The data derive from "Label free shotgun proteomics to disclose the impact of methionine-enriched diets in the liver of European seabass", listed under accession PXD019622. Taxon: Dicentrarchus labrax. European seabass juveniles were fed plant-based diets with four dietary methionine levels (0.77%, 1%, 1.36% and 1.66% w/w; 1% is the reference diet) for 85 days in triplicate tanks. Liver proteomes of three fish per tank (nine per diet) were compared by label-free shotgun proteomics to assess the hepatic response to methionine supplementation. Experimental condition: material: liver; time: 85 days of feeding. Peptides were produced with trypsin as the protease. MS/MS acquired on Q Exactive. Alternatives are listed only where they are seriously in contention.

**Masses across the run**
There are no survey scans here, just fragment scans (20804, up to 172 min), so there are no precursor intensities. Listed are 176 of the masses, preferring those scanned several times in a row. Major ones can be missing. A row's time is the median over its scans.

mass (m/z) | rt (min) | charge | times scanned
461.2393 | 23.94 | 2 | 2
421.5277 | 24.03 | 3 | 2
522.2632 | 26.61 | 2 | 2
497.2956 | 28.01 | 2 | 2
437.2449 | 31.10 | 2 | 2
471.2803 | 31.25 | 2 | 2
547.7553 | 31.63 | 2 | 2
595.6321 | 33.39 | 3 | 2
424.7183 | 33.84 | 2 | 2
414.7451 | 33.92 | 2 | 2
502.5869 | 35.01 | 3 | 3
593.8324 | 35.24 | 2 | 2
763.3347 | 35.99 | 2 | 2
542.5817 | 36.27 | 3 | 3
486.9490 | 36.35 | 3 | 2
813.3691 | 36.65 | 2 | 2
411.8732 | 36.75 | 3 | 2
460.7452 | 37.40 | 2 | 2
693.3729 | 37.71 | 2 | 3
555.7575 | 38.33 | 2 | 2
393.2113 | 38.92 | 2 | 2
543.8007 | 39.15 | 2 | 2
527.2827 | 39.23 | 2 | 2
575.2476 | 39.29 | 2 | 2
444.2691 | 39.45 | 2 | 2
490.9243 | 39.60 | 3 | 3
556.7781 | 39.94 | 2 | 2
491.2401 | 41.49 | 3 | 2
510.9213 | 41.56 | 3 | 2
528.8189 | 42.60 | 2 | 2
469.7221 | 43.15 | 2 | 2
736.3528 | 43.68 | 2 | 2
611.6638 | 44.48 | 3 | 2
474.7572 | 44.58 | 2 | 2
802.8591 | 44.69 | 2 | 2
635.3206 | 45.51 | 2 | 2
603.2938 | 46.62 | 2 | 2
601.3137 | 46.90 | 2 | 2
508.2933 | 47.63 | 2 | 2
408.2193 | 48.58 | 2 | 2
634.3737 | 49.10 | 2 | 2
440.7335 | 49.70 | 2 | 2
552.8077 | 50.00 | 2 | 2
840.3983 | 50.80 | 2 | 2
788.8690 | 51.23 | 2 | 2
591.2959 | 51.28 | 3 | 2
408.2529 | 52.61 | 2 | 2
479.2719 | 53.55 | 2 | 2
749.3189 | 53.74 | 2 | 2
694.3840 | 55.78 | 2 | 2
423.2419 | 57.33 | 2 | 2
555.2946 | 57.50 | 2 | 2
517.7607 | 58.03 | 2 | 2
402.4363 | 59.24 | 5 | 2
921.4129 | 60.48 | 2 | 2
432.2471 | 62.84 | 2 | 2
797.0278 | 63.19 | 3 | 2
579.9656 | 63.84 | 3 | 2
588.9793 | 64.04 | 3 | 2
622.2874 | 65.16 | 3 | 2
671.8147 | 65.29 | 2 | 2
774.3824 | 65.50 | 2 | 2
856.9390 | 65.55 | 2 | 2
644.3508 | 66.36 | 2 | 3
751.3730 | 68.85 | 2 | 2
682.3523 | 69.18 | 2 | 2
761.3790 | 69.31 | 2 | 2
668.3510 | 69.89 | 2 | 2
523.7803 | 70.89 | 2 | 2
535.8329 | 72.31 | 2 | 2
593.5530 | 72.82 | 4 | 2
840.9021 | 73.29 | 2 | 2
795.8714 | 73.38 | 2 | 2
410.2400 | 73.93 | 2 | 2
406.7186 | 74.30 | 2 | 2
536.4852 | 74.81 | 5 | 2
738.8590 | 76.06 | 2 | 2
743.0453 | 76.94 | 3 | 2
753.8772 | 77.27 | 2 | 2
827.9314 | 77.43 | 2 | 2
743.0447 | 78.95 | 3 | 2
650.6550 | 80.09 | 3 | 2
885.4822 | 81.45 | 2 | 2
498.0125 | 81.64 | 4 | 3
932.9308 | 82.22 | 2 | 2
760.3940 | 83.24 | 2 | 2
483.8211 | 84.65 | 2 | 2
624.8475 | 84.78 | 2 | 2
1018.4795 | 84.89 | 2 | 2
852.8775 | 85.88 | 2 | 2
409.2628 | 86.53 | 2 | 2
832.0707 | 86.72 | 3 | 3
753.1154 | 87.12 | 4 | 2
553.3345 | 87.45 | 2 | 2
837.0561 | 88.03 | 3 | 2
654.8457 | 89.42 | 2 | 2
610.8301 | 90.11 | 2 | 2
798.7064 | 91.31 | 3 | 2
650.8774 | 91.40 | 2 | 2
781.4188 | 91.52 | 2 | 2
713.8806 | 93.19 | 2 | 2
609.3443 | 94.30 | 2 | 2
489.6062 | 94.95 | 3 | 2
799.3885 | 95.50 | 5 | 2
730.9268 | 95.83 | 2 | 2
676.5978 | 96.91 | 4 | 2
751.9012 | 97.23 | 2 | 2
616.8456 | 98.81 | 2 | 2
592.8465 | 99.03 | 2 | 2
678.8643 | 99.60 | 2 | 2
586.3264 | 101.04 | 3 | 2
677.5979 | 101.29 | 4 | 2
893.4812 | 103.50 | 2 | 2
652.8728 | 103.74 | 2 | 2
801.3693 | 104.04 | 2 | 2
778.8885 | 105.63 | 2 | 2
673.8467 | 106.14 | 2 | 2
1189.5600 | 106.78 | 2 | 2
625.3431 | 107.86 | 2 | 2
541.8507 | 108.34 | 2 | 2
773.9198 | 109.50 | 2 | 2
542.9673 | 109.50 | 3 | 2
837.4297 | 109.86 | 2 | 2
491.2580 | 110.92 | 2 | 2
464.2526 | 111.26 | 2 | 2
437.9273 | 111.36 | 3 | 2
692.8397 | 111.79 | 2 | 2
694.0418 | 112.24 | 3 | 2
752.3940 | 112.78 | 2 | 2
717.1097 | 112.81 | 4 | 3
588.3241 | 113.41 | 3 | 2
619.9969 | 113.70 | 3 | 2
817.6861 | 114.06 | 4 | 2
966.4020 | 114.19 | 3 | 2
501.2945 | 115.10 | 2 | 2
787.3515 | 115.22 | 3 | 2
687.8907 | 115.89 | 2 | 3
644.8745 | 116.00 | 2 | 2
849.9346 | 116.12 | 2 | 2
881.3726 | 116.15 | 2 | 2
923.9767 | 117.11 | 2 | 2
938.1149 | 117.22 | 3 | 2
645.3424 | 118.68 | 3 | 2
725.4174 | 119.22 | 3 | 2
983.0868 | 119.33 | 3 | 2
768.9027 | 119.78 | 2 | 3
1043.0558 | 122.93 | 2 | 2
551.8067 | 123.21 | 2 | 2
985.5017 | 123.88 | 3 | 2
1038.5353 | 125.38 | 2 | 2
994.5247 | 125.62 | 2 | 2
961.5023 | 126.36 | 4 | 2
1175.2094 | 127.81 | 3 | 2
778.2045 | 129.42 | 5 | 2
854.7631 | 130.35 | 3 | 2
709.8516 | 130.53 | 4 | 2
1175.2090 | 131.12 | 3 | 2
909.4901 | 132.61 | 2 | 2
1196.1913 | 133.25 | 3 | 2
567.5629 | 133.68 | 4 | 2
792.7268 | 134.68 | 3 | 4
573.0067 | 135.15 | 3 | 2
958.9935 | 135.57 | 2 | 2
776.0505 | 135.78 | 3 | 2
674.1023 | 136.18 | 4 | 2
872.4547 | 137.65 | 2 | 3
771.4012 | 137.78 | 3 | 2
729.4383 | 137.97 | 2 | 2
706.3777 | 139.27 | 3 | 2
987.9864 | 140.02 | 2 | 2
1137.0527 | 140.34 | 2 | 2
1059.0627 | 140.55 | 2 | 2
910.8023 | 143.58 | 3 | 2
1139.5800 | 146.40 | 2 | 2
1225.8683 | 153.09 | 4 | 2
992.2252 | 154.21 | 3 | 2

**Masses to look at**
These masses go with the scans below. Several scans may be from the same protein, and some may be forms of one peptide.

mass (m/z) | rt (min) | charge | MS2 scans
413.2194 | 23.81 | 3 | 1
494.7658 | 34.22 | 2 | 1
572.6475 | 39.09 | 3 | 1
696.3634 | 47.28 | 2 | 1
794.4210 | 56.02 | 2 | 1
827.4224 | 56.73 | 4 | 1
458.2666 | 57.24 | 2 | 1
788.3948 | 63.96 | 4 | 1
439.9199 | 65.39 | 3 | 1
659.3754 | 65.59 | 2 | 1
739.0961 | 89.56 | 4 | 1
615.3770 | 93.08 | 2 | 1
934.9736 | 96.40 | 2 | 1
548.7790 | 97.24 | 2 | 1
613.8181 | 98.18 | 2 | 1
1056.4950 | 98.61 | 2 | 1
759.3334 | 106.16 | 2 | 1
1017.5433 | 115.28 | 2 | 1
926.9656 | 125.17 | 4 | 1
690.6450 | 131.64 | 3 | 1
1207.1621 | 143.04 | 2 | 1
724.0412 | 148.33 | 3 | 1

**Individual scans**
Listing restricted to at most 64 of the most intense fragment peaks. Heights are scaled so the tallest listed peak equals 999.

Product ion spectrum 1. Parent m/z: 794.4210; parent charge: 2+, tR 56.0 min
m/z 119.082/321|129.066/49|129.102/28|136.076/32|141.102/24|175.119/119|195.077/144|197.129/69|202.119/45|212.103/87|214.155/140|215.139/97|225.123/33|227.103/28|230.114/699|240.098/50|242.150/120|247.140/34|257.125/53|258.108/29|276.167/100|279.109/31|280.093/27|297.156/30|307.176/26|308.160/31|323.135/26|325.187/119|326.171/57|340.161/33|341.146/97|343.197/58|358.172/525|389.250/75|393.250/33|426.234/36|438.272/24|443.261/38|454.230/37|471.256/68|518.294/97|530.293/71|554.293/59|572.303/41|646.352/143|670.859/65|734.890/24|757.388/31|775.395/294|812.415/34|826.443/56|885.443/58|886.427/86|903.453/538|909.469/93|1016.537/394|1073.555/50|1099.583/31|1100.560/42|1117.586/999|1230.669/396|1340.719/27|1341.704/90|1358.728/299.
Shortlist:
  TQQITLQEQEITR | near certain, 99%
Source protein: Flotillin (A0A8C4DMV7)
Fragment annotation: 175.119 y1+, 276.167 y2+, 389.250 y3+, 518.294 y4+, 646.352 y5+, 775.395 y6+, 903.453 y7+, 1016.537 y8+, 1117.586 y9+, 1230.669 y10+, 1358.728 y11+, 230.114 b2+, 358.172 b3+, 471.256 b4+, 572.303 b5+, 757.388 y6-H2O+, 885.443 y7-H2O+, 886.427 y7-NH3+, 1099.583 y9-H2O+, 1100.560 y9-NH3+, 1340.719 y11-H2O+, 1341.704 y11-NH3+, 670.859 y11-H2O++, 734.890 y12-H2O++, 212.103 b2-H2O+, 340.161 b3-H2O+, 341.146 b3-NH3+, 454.230 b4-NH3+, 554.293 b5-H2O+, 202.119 a2+, 443.261 a4+, 197.129 int(IT-H2O), 214.155 int(QI-CO), 215.139 int(IT), 240.098 int(QE-H2O), 242.150 int(QI), 257.125 int(QQ), 258.108 int(QE), 325.187 int(QIT-H2O), 343.197 int(QIT)

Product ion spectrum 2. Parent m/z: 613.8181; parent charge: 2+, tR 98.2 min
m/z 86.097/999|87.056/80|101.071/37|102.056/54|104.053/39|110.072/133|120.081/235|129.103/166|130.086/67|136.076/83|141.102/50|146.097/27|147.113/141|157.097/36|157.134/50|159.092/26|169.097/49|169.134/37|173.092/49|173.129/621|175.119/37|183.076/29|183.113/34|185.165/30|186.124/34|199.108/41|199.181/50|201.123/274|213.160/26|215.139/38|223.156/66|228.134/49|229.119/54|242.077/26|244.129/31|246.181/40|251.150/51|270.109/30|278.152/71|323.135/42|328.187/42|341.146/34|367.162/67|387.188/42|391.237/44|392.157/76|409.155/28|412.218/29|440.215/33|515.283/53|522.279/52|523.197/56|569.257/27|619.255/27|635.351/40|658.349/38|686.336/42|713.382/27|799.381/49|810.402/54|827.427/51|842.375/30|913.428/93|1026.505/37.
Shortlist:
  SLLNNYMIMK | near certain, 99%
Source protein: Endothelin-converting enzyme 1 (ECE1, E6ZEV2)
Fragment annotation: 147.113 y1+, 278.152 y2+, 391.237 y3+, 522.279 y4+, 799.381 y6+, 913.428 y7+, 1026.505 y8+, 201.123 b2+, 129.103 y1-H2O+, 130.086 y1-NH3+, 183.113 b2-H2O+, 173.129 a2+, 228.134 int(LN), 392.157 int(NNY), 409.155 int(NYM), 523.197 int(NNYM), 86.097 immonium L/I, 87.056 immonium N, 104.053 immonium M, 136.076 immonium Y
Probable co-eluting peptide: EATGVEVVLINTPPGDVK, charge 3, m/z 613.34; its peaks: 246.181 y2+, 515.283 y5+, 686.336 b7+, 713.382 y7+, 827.427 y8+

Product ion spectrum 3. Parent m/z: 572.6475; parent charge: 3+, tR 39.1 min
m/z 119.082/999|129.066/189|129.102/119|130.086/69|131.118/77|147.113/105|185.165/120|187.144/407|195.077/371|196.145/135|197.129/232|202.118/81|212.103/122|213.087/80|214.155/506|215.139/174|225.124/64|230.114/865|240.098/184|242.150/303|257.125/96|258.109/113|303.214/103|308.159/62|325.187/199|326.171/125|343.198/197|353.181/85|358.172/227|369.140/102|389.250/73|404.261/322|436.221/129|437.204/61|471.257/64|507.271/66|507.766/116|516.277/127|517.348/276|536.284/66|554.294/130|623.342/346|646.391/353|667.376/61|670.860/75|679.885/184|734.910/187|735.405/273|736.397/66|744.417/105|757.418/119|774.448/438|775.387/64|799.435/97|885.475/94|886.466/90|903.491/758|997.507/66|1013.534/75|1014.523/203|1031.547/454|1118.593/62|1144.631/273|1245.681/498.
Relative to scan 1, the neutral mass is about 128.09 Da heavier. Recurring here: that scan's b2+, b3+ and b4+. Moved by the same mass: that scan's y1+ to 303.214 (y2+ here), y2+ to 404.261 (y3+ here), y3+ to 517.348 (y4+ here), y4+ to 646.391 (y5+ here), y5+ to 774.448 (y6+ here).
Shortlist:
  TQQITLQEQEITRK | near certain, 99%
Source protein: Flotillin (A0A8C4DMV7)
Fragment annotation: 147.113 y1+, 303.214 y2+, 404.261 y3+, 517.348 y4+, 646.391 y5+, 774.448 y6+, 903.491 y7+, 1031.547 y8+, 516.277 y8++, 1144.631 y9+, 1245.681 y10+, 623.342 y10++, 679.885 y11++, 230.114 b2+, 358.172 b3+, 471.257 b4+, 129.102 y1-H2O+, 130.086 y1-NH3+, 757.418 y6-NH3+, 885.475 y7-H2O+, 886.466 y7-NH3+, 1013.534 y8-H2O+, 1014.523 y8-NH3+, 507.271 y8-H2O++, 507.766 y8-NH3++, 734.910 y12-H2O++, 735.405 y12-NH3++, 799.435 y13-NH3++, 212.103 b2-H2O+, 213.087 b2-NH3+, 554.294 b5-H2O+, 667.376 b6-H2O+, 202.118 a2+, 187.144 int(IT-CO), 197.129 int(IT-H2O), 214.155 int(QI-CO), 215.139 int(IT), 240.098 int(QE-H2O), 242.150 int(QI), 257.125 int(QQ), 258.109 int(QE), 325.187 int(QIT-H2O), 343.198 int(QIT)

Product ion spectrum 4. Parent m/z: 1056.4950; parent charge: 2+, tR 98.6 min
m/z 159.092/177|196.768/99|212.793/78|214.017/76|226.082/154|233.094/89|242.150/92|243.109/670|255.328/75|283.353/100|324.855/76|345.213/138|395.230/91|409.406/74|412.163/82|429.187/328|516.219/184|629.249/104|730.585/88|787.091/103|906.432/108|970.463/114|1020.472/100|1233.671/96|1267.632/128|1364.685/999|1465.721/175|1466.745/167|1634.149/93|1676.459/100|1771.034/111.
Shortlist:
  NQWSMTPPTVNAYYNPTK | very likely, 90%
Source protein: Endothelin-converting enzyme 1 (ECE1, E6ZEV2)
Fragment annotation: 345.213 y3+, 970.463 y8+, 1267.632 y11+, 1364.685 y12+, 1465.721 y13+, 243.109 b2+, 429.187 b3+, 516.219 b4+, 226.082 b2-NH3+, 412.163 b3-NH3+, 629.249 b5-H2O+, 233.094 int(MT), 395.230 int(PPTV), 159.092 immonium W

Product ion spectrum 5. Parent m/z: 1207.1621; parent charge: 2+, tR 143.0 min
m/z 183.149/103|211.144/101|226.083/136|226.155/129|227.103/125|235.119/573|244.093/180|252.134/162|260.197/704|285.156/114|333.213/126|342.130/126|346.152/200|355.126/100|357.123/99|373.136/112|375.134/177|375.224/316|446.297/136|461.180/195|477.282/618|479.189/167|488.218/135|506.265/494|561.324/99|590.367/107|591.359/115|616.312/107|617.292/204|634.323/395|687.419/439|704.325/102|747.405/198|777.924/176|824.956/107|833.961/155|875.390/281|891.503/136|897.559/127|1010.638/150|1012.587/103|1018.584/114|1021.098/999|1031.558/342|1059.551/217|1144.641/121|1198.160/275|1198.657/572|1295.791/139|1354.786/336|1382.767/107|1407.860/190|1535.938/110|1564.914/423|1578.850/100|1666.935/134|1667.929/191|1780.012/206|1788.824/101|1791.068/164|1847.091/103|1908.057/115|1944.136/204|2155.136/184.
Shortlist:
  ENEPPGPKPLPLLGNLLQMDLK | near certain, 99%
Source protein: a variant or close relative of Cytochrome P450 2K1 (A0A8C4HX89)
Fragment annotation: 260.197 y2+, 375.224 y3+, 506.265 y4+, 634.323 y5+, 747.405 y6+, 1031.558 y9+, 1144.641 y10+, 1354.786 y12+, 1564.914 y14+, 1847.091 y17+, 1944.136 y18+, 1021.098 y19++, 244.093 b2+, 373.136 b3+, 1059.551 b10+, 1382.767 b13+, 833.961 b16++, 1780.012 b17+, 1908.057 b18+, 616.312 y5-H2O+, 617.292 y5-NH3+, 1012.587 y19-NH3++, 226.083 b2-H2O+, 355.126 b3-H2O+, 824.956 b16-H2O++, 1198.160 parent-H2O++, 1198.657 parent-NH3++, 183.149 int(PL-CO), 211.144 int(PL), 226.155 int(PK), 227.103 int(EP), 252.134 int(PPG), 285.156 int(LGN), 375.134 int(QMD), 477.282 int(PPGPK), 488.218 int(LQMD), 590.367 int(PGPKPL)

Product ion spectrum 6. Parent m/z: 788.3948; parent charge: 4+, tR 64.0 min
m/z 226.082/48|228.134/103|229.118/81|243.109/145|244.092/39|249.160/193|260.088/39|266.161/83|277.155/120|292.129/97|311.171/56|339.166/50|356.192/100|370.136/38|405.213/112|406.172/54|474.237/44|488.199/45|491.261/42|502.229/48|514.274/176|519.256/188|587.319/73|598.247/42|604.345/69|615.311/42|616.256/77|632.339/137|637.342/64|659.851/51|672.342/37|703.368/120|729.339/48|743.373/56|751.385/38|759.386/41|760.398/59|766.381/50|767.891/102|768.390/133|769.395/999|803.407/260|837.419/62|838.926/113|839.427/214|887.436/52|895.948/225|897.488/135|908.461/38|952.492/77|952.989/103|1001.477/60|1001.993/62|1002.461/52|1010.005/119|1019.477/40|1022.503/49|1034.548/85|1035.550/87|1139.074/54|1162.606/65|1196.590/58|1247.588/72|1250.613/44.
Shortlist:
  IYQNIQDGSLDLNAAESGVQHKPSAPQGGR | near certain, 99%
Source protein: Ras-related protein Rab-14 (LOC127360064, A0A8P4KE37)
Fragment annotation: 514.274 y5+, 672.342 y7+, 769.395 y8+, 897.488 y9+, 1034.548 y10+, 1162.606 y11+, 659.851 y13++, 703.368 y14++, 767.891 y15++, 803.407 y16++, 838.926 y17++, 895.948 y18++, 952.492 y19++, 1010.005 y20++, 759.386 y23+++, 277.155 b2+, 405.213 b3+, 519.256 b4+, 632.339 b5+, 760.398 b6+, 1019.477 b9+, 1247.588 b11+, 751.385 y8-H2O+, 887.436 y18-NH3++, 502.229 b4-NH3+, 615.311 b5-NH3+, 743.373 b6-NH3+, 1001.477 b9-H2O+, 1002.461 b9-NH3+, 249.160 a2+, 491.261 a4+, 604.345 a5+, 228.134 int(NI), 229.118 int(LD), 243.109 int(QN), 244.092 int(QD), 260.088 int(DGS), 266.161 int(HK), 292.129 int(YQ), 356.192 int(QNI), 406.172 int(YQN), 768.390 y15++ 13C, 839.427 y17++ 13C, 952.989 y19++ 13C, 1035.550 y10+ 13C

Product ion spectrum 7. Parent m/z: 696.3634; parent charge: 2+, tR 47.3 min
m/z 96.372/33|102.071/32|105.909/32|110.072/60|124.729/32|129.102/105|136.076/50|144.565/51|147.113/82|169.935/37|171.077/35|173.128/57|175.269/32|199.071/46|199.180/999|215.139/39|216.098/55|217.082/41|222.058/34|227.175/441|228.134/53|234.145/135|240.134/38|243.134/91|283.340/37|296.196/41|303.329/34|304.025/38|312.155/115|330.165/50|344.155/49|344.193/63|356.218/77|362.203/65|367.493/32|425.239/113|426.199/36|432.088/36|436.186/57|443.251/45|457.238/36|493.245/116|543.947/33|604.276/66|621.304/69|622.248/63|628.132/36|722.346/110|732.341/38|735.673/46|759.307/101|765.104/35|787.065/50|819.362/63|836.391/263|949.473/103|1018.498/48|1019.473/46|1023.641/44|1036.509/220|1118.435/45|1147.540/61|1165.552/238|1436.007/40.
Shortlist:
  IIESINTQMQSK | near certain, 99%
Source protein: Prefoldin subunit 2 (A0A8C4F3T1)
Fragment annotation: 147.113 y1+, 234.145 y2+, 362.203 y3+, 493.245 y4+, 621.304 y5+, 722.346 y6+, 836.391 y7+, 949.473 y8+, 1036.509 y9+, 1165.552 y10+, 227.175 b2+, 356.218 b3+, 443.251 b4+, 129.102 y1-H2O+, 344.193 y3-H2O+, 604.276 y5-NH3+, 819.362 y7-NH3+, 1018.498 y9-H2O+, 1019.473 y9-NH3+, 1147.540 y10-H2O+, 425.239 b4-H2O+, 199.180 a2+, 199.071 int(ES-H2O), 215.139 int(IE-CO), 216.098 int(NT), 217.082 int(ES), 228.134 int(IN), 243.134 int(IE), 312.155 int(IES-H2O), 330.165 int(IES), 344.155 int(NTQ), 457.238 int(INTQ)

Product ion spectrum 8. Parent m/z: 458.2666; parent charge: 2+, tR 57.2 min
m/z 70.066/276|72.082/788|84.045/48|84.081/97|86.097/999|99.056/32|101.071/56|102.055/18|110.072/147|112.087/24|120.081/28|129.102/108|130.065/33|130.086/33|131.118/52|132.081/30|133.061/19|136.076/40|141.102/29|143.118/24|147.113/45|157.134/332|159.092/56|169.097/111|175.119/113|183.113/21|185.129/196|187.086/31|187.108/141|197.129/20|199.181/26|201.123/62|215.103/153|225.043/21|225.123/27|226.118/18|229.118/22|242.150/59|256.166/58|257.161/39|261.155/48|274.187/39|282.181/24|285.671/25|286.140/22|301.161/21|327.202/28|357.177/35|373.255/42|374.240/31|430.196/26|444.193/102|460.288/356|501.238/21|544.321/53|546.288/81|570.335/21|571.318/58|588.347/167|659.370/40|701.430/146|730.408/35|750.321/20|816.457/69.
Shortlist:
  VDLQSVVR | near certain, 99%
Source protein: S-adenosylmethionine synthase (A0A8C4HQQ8)
Fragment annotation: 175.119 y1+, 274.187 y2+, 373.255 y3+, 460.288 y4+, 588.347 y5+, 701.430 y6+, 816.457 y7+, 215.103 b2+, 257.161 y2-NH3+, 570.335 y5-H2O+, 571.318 y5-NH3+, 285.671 y5-H2O++, 187.108 a2+, 201.123 int(DL-CO), 229.118 int(DL), 242.150 int(LQ), 357.177 int(DLQ), 72.082 immonium V, 84.045 immonium Q-NH3, 86.097 immonium L/I, 101.071 immonium Q, 112.087 immonium R-NH3

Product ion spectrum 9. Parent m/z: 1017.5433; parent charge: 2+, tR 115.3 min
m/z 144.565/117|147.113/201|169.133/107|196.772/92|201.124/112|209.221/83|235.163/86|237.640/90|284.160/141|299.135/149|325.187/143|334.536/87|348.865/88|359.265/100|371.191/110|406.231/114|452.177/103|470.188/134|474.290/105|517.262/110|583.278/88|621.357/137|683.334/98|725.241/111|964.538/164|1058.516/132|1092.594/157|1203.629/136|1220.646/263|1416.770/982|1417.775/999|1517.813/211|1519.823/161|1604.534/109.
Shortlist:
  LSTSQTPVQQTELFDLVK | near certain, 99%
Source protein: carnitine O-palmitoyltransferase (cpt1ab, A0A8C4GLE8)
Fragment annotation: 147.113 y1+, 359.265 y3+, 474.290 y4+, 621.357 y5+, 964.538 y8+, 1092.594 y9+, 1220.646 y10+, 1416.770 y12+, 1517.813 y13+, 201.124 b2+, 517.262 b5+, 1203.629 y10-NH3+, 284.160 b3-H2O+, 371.191 b4-H2O+, 325.187 int(PVQ), 683.334 int(PVQQTE), 1417.775 y12+ 13C

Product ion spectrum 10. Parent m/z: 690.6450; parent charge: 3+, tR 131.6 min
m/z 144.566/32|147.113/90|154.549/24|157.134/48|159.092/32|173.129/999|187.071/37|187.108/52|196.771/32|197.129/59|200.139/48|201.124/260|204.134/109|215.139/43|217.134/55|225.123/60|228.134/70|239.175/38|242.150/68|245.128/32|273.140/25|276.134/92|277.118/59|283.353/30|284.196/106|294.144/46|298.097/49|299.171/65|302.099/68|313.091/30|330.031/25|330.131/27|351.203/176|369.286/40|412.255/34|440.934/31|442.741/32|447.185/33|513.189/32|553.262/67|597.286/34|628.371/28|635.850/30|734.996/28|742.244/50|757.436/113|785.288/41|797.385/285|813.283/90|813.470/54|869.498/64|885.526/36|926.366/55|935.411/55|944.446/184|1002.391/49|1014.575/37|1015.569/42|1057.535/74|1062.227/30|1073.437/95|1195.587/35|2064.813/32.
Shortlist:
  SLADDVDC[Carbamidomethyl]HIFPFSDFGK | very likely, 90%
Source protein: carnitine O-palmitoyltransferase (cpt1ab, A0A8C4GLE8)
Fragment annotation: 147.113 y1+, 204.134 y2+, 351.203 y3+, 553.262 y5+, 797.385 y7+, 944.446 y8+, 1057.535 y9+, 935.411 y16++, 201.124 b2+, 187.108 y2-NH3+, 173.129 a2+, 187.071 int(AD), 217.134 int(FP-CO), 245.128 int(FP), 298.097 int(C[Carbamidomethyl]H), 302.099 int(ADD), 330.131 int(DDV), 447.185 int(PFSD)

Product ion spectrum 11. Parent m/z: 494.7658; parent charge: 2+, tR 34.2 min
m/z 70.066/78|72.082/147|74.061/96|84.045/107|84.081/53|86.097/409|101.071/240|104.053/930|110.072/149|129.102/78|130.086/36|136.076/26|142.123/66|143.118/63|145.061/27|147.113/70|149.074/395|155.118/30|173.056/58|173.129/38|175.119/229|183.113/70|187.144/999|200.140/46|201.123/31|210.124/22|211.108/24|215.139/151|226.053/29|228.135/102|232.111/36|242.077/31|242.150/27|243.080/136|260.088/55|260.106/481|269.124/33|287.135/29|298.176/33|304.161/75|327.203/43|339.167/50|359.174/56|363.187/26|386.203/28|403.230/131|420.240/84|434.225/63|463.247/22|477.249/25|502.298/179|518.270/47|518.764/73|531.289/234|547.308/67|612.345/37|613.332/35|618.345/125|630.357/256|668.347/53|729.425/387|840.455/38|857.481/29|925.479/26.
Shortlist:
  MQVQVVER | near certain, 99%
Source protein: Flotillin (A0A8C4DMV7)
Fragment annotation: 175.119 y1+, 304.161 y2+, 403.230 y3+, 502.298 y4+, 630.357 y5+, 729.425 y6+, 857.481 y7+, 260.106 b2+, 359.174 b3+, 287.135 y2-NH3+, 386.203 y3-NH3+, 612.345 y5-H2O+, 613.332 y5-NH3+, 840.455 y7-NH3+, 420.240 y7-H2O++, 243.080 b2-NH3+, 668.347 b6-NH3+, 232.111 a2+, 200.140 int(QV-CO), 228.135 int(QV), 327.203 int(VQV), 72.082 immonium V, 84.045 immonium E-H2O, 101.071 immonium Q, 104.053 immonium M

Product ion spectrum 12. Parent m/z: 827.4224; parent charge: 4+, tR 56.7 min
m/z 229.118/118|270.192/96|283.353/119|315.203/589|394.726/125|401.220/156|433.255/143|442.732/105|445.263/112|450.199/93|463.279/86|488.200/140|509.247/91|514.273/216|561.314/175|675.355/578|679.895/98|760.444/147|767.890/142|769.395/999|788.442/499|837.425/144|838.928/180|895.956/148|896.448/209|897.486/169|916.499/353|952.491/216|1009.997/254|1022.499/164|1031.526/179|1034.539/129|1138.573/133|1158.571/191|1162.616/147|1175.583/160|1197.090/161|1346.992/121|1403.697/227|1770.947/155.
Against scan 6, this peptide measures about 156.11 Da heavier. The peaks in common include scan 6's y9+, y10+, y11+, y15++, y17++, y18++, y19++ and y20++. Moved by the same mass: that scan's b2+ to 433.255 (b3+ here), b3+ to 561.314 (b4+ here), b4+ to 675.355 (b5+ here), b5+ to 788.442 (b6+ here), b6+ to 916.499 (b7+ here).
Shortlist:
  RIYQNIQDGSLDLNAAESGVQHKPSAPQGGR | near certain, 99%
Source protein: Ras-related protein Rab-14 (LOC127360064, A0A8P4KE37)
Fragment annotation: 514.273 y5+, 769.395 y8+, 897.486 y9+, 1034.539 y10+, 1162.616 y11+, 767.890 y15++, 838.928 y17++, 895.956 y18++, 952.491 y19++, 1009.997 y20++, 1138.573 y23++, 270.192 b2+, 433.255 b3+, 561.314 b4+, 675.355 b5+, 788.442 b6+, 394.726 b6++, 916.499 b7+, 1031.526 b8+, 1175.583 b10+, 1403.697 b12+, 760.444 a6+, 229.118 int(LD)

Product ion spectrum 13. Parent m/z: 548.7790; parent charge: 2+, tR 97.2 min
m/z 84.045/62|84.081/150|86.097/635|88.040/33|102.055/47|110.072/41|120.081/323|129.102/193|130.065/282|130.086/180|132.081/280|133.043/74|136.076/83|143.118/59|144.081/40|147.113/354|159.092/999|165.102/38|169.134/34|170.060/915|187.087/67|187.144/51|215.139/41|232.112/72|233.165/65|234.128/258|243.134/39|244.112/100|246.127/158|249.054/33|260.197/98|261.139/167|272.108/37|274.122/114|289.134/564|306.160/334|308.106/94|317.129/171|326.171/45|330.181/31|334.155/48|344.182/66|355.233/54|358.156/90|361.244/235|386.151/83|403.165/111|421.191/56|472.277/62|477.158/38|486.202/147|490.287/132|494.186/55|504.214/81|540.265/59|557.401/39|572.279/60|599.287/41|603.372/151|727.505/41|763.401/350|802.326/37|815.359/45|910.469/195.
Shortlist:
  WFC[Carbamidomethyl]IETIK | near certain, 99%
Source protein: Cysteine-rich with EGF-like domains 2 (creld2, A0A8C4ESS8)
Fragment annotation: 147.113 y1+, 260.197 y2+, 361.244 y3+, 490.287 y4+, 603.372 y5+, 763.401 y6+, 910.469 y7+, 334.155 b2+, 494.186 b3+, 129.102 y1-H2O+, 130.086 y1-NH3+, 472.277 y4-H2O+, 306.160 a2+, 540.265 parent-NH3++, 187.144 int(TI-CO), 215.139 int(TI), 243.134 int(IE), 246.127 int(C[Carbamidomethyl]I-CO), 274.122 int(C[Carbamidomethyl]I), 308.106 int(FC[Carbamidomethyl]), 326.171 int(IET-H2O), 344.182 int(IET), 403.165 int(C[Carbamidomethyl]IE), 421.191 int(FC[Carbamidomethyl]I), 504.214 int(C[Carbamidomethyl]IET), 84.045 immonium E-H2O, 84.081 immonium K-NH3, 86.097 immonium L/I, 102.055 immonium E, 120.081 immonium F, 133.043 immonium C(cam), 159.092 immonium W

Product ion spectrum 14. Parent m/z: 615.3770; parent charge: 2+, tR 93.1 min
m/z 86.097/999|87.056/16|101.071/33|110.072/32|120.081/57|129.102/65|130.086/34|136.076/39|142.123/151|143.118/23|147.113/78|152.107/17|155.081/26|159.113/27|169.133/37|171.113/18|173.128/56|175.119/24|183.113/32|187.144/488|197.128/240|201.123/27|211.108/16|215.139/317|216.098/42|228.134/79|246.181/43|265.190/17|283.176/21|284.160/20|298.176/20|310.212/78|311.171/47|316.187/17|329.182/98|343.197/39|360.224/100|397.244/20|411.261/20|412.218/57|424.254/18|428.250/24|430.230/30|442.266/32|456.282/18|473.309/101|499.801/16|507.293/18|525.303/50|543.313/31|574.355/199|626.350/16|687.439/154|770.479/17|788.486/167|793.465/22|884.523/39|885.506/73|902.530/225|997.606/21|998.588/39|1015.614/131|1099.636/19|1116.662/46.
Shortlist:
  ITLNTLTLNVK | near certain, 99%
Source protein: Flotillin (A0A8C4DMV7)
Fragment annotation: 147.113 y1+, 246.181 y2+, 360.224 y3+, 473.309 y4+, 574.355 y5+, 687.439 y6+, 788.486 y7+, 902.530 y8+, 1015.614 y9+, 1116.662 y10+, 215.139 b2+, 442.266 b4+, 543.313 b5+, 129.102 y1-H2O+, 130.086 y1-NH3+, 343.197 y3-NH3+, 456.282 y4-NH3+, 770.479 y7-H2O+, 884.523 y8-H2O+, 885.506 y8-NH3+, 997.606 y9-H2O+, 998.588 y9-NH3+, 499.801 y9-NH3++, 1099.636 y10-NH3+, 197.128 b2-H2O+, 310.212 b3-H2O+, 424.254 b4-H2O+, 525.303 b5-H2O+, 187.144 a2+, 216.098 int(NT), 228.134 int(LN), 298.176 int(TLT-H2O), 311.171 int(TLN-H2O), 316.187 int(TLT), 329.182 int(TLN), 428.250 int(TLNV), 430.230 int(TLNT), 86.097 immonium L/I, 87.056 immonium N

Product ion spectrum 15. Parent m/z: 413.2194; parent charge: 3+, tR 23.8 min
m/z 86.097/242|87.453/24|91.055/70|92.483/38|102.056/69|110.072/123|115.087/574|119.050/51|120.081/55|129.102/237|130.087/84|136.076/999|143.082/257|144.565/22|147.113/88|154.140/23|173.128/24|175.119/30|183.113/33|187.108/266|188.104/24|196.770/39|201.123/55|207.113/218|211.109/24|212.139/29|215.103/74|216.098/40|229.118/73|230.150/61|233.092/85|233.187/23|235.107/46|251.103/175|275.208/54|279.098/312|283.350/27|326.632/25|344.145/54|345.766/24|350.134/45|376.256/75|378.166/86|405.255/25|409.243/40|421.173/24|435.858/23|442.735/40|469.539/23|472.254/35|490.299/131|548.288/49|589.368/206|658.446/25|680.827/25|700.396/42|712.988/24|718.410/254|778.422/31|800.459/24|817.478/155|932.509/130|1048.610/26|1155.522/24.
Shortlist:
  AAYDVEVNTKK | near certain, 99%
Source protein: Flotillin (A0A8C4DMV7)
Fragment annotation: 147.113 y1+, 275.208 y2+, 376.256 y3+, 490.299 y4+, 589.368 y5+, 718.410 y6+, 817.478 y7+, 409.243 y7++, 932.509 y8+, 548.288 y9++, 143.082 b2+, 421.173 b4+, 129.102 y1-H2O+, 130.087 y1-NH3+, 700.396 y6-H2O+, 800.459 y7-NH3+, 115.087 a2+, 187.108 int(DV-CO), 188.104 int(NT-CO), 201.123 int(VE-CO), 207.113 int(AY-CO), 211.109 int(VE-H2O), 212.139 int(TK-H2O), 215.103 int(DV), 216.098 int(NT), 229.118 int(VE), 230.150 int(TK), 235.107 int(AY), 251.103 int(YD-CO), 279.098 int(YD), 344.145 int(DVE), 350.134 int(AYD), 378.166 int(YDV), 102.056 immonium E, 136.076 immonium Y

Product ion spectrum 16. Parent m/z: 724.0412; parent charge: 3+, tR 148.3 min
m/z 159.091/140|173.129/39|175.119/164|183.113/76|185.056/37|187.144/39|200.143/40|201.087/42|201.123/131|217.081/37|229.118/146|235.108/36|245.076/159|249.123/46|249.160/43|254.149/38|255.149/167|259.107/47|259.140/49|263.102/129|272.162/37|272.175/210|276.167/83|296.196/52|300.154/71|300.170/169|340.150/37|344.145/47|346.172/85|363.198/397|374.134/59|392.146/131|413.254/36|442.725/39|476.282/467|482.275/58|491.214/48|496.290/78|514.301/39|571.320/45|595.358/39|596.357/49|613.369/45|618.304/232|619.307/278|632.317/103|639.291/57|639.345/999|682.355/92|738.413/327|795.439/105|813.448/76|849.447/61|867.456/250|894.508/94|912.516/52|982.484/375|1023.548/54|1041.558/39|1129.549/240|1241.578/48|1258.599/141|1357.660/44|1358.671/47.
Shortlist:
  WLLTVAEVEFDEVYLSTR | near certain, 99%
Source protein: Glutathione S-transferase (gsta.1, A0A8C4DC55)
Fragment annotation: 175.119 y1+, 276.167 y2+, 363.198 y3+, 476.282 y4+, 639.345 y5+, 738.413 y6+, 867.456 y7+, 982.484 y8+, 1129.549 y9+, 1258.599 y10+, 1357.660 y11+, 300.170 b2+, 413.254 b3+, 514.301 b4+, 613.369 b5+, 813.448 b7+, 912.516 b8+, 1041.558 b9+, 259.140 y2-NH3+, 346.172 y3-NH3+, 849.447 y7-H2O+, 496.290 b4-H2O+, 595.358 b5-H2O+, 795.439 b7-H2O+, 894.508 b8-H2O+, 1023.548 b9-H2O+, 272.175 a2+, 173.129 int(TV-CO), 183.113 int(TV-H2O), 201.087 int(AE), 201.123 int(TV), 217.081 int(DE-CO), 229.118 int(EV), 235.108 int(FD-CO), 245.076 int(DE), 254.149 int(TVA-H2O), 263.102 int(FD), 272.162 int(TVA), 300.154 int(VAE), 344.145 int(DEV), 374.134 int(EFD-H2O), 392.146 int(EFD), 491.214 int(VEFD), 159.091 immonium W, 1358.671 y11+ 13C

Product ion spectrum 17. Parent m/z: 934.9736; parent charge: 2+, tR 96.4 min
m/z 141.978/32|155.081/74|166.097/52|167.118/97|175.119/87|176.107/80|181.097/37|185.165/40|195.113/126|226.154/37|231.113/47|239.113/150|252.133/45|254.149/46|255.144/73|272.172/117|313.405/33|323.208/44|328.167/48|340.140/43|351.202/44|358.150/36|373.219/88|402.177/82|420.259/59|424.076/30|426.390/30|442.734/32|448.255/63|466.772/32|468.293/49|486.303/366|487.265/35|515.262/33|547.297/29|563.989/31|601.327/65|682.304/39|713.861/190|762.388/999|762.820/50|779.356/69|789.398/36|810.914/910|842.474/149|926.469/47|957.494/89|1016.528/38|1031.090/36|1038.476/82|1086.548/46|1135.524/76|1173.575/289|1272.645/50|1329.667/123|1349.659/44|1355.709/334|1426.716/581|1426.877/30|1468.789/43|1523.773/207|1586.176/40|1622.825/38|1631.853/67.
Shortlist:
  FTPPPGVSEDQLDLTPR | near certain, 99%
Source protein: Cytochrome P450 2K1 (A0A8C4HX89)
Fragment annotation: 175.119 y1+, 272.172 y2+, 373.219 y3+, 486.303 y4+, 601.327 y5+, 842.474 y7+, 957.494 y8+, 1086.548 y9+, 1173.575 y10+, 1272.645 y11+, 1329.667 y12+, 1426.716 y13+, 713.861 y13++, 1523.773 y14+, 762.388 y14++, 810.914 y15++, 255.144 y2-NH3+, 468.293 y4-H2O+, 231.113 b2-H2O+, 328.167 b3-H2O+, 155.081 int(PG), 167.118 int(PP-CO), 195.113 int(PP), 252.133 int(PPG), 254.149 int(PGV), 351.202 int(PPGV), 448.255 int(PPPGV)

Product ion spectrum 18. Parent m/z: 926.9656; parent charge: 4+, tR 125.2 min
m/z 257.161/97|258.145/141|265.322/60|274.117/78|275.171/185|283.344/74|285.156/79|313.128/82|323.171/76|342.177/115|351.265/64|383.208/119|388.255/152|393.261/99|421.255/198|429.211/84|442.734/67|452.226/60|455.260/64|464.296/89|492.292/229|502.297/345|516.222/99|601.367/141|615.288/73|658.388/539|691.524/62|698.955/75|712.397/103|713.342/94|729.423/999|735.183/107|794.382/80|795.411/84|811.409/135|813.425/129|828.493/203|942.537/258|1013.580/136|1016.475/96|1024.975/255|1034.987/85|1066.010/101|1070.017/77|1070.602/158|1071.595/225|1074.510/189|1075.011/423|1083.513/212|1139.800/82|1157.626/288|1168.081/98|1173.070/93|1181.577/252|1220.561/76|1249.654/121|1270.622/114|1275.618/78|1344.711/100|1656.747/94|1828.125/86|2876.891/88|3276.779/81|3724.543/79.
Shortlist:
  LGIHASSFN[Deamidated]GWVLGEHGDTSVPVWSGANVAGVNLQK | likely, 80%
  another sequence or form | long shot, 20%
Source protein: L-lactate dehydrogenase (ldhba, A0A8C4EDN5), if the peptide is right
Fragment annotation: 275.171 y2+, 388.255 y3+, 502.297 y4+, 601.367 y5+, 658.388 y6+, 729.423 y7+, 828.493 y8+, 942.537 y9+, 1013.580 y10+, 1070.602 y11+, 1157.626 y12+, 421.255 b4+, 492.292 b5+, 813.425 b8+, 1270.622 b12+, 1083.513 b21++, 1181.577 b23++, 257.161 y2-H2O+, 258.145 y2-NH3+, 712.397 y7-NH3+, 795.411 b8-H2O+, 1024.975 b20-H2O++, 1074.510 b21-H2O++, 1075.011 b21-NH3++, 1173.070 b23-NH3++, 393.261 a4+, 464.296 a5+, 274.117 int(WS), 285.156 int(ANV), 342.177 int(GANV), 383.208 int(PVW), 455.260 int(VNLQ)

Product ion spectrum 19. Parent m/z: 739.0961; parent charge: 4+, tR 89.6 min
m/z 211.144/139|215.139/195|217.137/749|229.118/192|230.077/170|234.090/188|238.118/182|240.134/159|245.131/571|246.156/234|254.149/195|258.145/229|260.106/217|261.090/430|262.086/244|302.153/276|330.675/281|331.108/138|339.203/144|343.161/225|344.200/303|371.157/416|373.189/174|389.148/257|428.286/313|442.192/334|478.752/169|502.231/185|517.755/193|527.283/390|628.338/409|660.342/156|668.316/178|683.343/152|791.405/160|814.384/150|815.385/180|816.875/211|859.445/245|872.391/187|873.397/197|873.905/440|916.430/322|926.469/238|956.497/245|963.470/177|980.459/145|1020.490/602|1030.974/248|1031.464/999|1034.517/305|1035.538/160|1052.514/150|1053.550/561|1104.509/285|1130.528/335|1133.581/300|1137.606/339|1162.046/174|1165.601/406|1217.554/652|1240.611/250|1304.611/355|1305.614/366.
Shortlist:
  LMGAMEIFTAQQQEDIKDEDEREAR | very likely, 90%
Source protein: Fas (TNFRSF6) associated factor 1 (faf1, A0A8C4IUN4)
Fragment annotation: 246.156 y2+, 660.342 y5+, 330.675 y5++, 502.231 y12+++, 816.875 y13++, 980.459 y16++, 1030.974 y17++, 1104.509 y18++, 245.131 b2+, 302.153 b3+, 373.189 b4+, 872.391 y14-NH3++, 1304.611 b12-NH3+, 217.137 a2+, 260.106 int(MGA), 389.148 int(GAME), 1305.614 b12-NH3+ 13C

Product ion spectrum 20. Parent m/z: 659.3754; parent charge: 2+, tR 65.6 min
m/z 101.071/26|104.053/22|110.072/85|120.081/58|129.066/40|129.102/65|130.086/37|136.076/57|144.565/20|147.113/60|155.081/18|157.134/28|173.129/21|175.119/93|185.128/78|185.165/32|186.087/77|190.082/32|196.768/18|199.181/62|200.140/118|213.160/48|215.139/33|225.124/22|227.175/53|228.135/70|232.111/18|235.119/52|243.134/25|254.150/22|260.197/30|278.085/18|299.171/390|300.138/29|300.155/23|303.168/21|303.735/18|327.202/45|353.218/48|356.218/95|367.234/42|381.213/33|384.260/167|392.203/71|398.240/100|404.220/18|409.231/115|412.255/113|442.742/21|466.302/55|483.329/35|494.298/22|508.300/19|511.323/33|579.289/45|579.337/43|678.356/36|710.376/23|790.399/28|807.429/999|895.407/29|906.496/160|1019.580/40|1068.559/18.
Shortlist:
  LANIVPMAVPHR | near certain, 99%
Source protein: Cytochrome P450 2K1 (A0A8C4HX89)
Fragment annotation: 175.119 y1+, 409.231 y3+, 508.300 y4+, 579.337 y5+, 710.376 y6+, 807.429 y7+, 404.220 y7++, 906.496 y8+, 1019.580 y9+, 185.128 b2+, 299.171 b3+, 412.255 b4+, 511.323 b5+, 392.203 y3-NH3+, 790.399 y7-NH3+, 494.298 b5-NH3+, 157.134 a2+, 384.260 a4+, 483.329 a5+, 185.165 int(IV-CO), 186.087 int(AN), 200.140 int(NI-CO), 213.160 int(IV), 228.135 int(NI), 235.119 int(PH), 300.138 int(PMA), 327.202 int(NIV), 398.240 int(ANIV), 104.053 immonium M, 110.072 immonium H

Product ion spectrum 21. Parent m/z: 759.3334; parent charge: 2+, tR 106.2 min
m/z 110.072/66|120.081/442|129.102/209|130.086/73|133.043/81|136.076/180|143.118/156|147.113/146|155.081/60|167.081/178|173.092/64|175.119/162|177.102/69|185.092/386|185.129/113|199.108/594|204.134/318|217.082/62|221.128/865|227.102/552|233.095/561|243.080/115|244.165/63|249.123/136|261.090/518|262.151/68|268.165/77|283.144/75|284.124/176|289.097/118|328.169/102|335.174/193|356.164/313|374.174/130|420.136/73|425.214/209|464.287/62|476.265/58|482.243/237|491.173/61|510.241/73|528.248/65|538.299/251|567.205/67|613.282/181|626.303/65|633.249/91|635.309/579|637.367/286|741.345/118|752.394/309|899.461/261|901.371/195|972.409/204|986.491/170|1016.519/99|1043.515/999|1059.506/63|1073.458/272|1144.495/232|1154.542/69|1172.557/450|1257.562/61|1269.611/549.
Shortlist:
  EMLATAC[Carbamidomethyl]QMFMGK | near certain, 99%
Source protein: Flotillin (A0A8C4DMV7)
Fragment annotation: 147.113 y1+, 204.134 y2+, 335.174 y3+, 482.243 y4+, 613.282 y5+, 741.345 y6+, 901.371 y7+, 972.409 y8+, 1073.458 y9+, 1144.495 y10+, 261.090 b2+, 374.174 b3+, 129.102 y1-H2O+, 130.086 y1-NH3+, 243.080 b2-H2O+, 356.164 b3-H2O+, 528.248 b5-H2O+, 233.095 a2+, 420.136 int(C[Carbamidomethyl]QM), 491.173 int(AC[Carbamidomethyl]QM), 567.205 int(C[Carbamidomethyl]QMF), 120.081 immonium F, 133.043 immonium C(cam)

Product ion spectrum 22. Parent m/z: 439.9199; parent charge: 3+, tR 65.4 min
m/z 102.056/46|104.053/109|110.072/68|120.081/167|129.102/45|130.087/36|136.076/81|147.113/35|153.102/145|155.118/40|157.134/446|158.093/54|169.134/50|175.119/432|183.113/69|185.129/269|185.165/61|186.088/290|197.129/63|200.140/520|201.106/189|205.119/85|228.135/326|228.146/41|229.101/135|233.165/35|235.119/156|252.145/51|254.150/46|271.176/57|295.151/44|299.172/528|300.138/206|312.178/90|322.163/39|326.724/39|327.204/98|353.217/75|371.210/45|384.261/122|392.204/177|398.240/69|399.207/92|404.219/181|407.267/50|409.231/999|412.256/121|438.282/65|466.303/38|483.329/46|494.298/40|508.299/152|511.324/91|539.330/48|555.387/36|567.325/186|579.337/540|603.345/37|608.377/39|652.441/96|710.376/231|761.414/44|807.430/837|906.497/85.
The same neutral mass as scan 20, in a different charge state and at about the same time. The peaks in common include that scan's y1+, y3+, y4+, y5+, y6+, y7+, y7++ and y8+.
Shortlist:
  LANIVPMAVPHR | near certain, 99%
Source protein: Cytochrome P450 2K1 (A0A8C4HX89)
Fragment annotation: 175.119 y1+, 312.178 y2+, 409.231 y3+, 205.119 y3++, 508.299 y4+, 579.337 y5+, 710.376 y6+, 807.430 y7+, 404.219 y7++, 906.497 y8+, 185.129 b2+, 299.172 b3+, 412.256 b4+, 511.324 b5+, 608.377 b6+, 158.093 y1-NH3+, 295.151 y2-NH3+, 392.204 y3-NH3+, 494.298 b5-NH3+, 157.134 a2+, 271.176 a3+, 384.261 a4+, 483.329 a5+, 169.134 int(VP-CO), 186.088 int(AN), 197.129 int(VP), 200.140 int(NI-CO), 201.106 int(PM-CO), 228.135 int(NI), 229.101 int(PM), 235.119 int(PH), 300.138 int(PMA), 327.204 int(NIV), 398.240 int(ANIV), 399.207 int(VPMA), 104.053 immonium M, 110.072 immonium H

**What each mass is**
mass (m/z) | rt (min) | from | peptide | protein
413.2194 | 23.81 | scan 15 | AAYDVEVNTKK | Flotillin (A0A8C4DMV7)
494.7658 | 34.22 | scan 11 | MQVQVVER | Flotillin (A0A8C4DMV7)
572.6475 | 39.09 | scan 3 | TQQITLQEQEITRK | Flotillin (A0A8C4DMV7)
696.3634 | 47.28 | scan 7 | IIESINTQMQSK | Prefoldin subunit 2 (A0A8C4F3T1)
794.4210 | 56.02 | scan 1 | TQQITLQEQEITR | Flotillin (A0A8C4DMV7)
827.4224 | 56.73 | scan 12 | RIYQNIQDGSLDLNAAESGVQHKPSAPQGGR | Ras-related protein Rab-14 (A0A8P4KE37)
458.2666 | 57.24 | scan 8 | VDLQSVVR | S-adenosylmethionine synthase (A0A8C4HQQ8)
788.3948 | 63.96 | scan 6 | IYQNIQDGSLDLNAAESGVQHKPSAPQGGR | Ras-related protein Rab-14 (A0A8P4KE37)
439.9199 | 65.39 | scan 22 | LANIVPMAVPHR | Cytochrome P450 2K1 (A0A8C4HX89)
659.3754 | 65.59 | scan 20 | LANIVPMAVPHR | Cytochrome P450 2K1 (A0A8C4HX89)
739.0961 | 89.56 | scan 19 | LMGAMEIFTAQQQEDIKDEDEREAR | faf1
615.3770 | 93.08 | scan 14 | ITLNTLTLNVK | Flotillin (A0A8C4DMV7)
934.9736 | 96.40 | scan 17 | FTPPPGVSEDQLDLTPR | Cytochrome P450 2K1 (A0A8C4HX89)
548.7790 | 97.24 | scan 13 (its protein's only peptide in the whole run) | WFC[Carbamidomethyl]IETIK | creld2 (rests on one peptide)
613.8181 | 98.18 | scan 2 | SLLNNYMIMK | ECE1
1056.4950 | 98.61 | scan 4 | NQWSMTPPTVNAYYNPTK | ECE1
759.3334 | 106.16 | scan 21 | EMLATAC[Carbamidomethyl]QMFMGK | Flotillin (A0A8C4DMV7)
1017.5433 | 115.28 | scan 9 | LSTSQTPVQQTELFDLVK | cpt1ab
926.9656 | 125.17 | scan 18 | LGIHASSFN[Deamidated]GWVLGEHGDTSVPVWSGANVAGVNLQK (uncertain) | ldhba, if the peptide is right
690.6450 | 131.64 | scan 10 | SLADDVDC[Carbamidomethyl]HIFPFSDFGK | cpt1ab
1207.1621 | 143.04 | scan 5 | ENEPPGPKPLPLLGNLLQMDLK | a variant or close relative of Cytochrome P450 2K1 (A0A8C4HX89)
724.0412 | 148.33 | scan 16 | WLLTVAEVEFDEVYLSTR | gsta.1

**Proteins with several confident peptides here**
- Scans 1, 3, 11, 14, 15 and 21: 6 peptides of Flotillin (A0A8C4DMV7). These scans cover residues 41-51, 79-91, 221-231 and 254-275 of its 459 residues.
- Scans 2 and 4: 2 peptides of Endothelin-converting enzyme 1 (ECE1, E6ZEV2). These scans cover residues 370-379 and 538-555 of its 752 residues.
- Scans 5, 17, 20 and 22: 3 peptides of Cytochrome P450 2K1 (A0A8C4HX89) or of its close relatives.
- Scans 6 and 12: 2 peptides of Ras-related protein Rab-14 (LOC127360064, A0A8P4KE37). These scans cover residues 171-201 of its 215 residues.
- Scans 9 and 10: 2 peptides of carnitine O-palmitoyltransferase (cpt1ab, A0A8C4GLE8). These scans cover residues 551-568 and 695-712 of its 783 residues.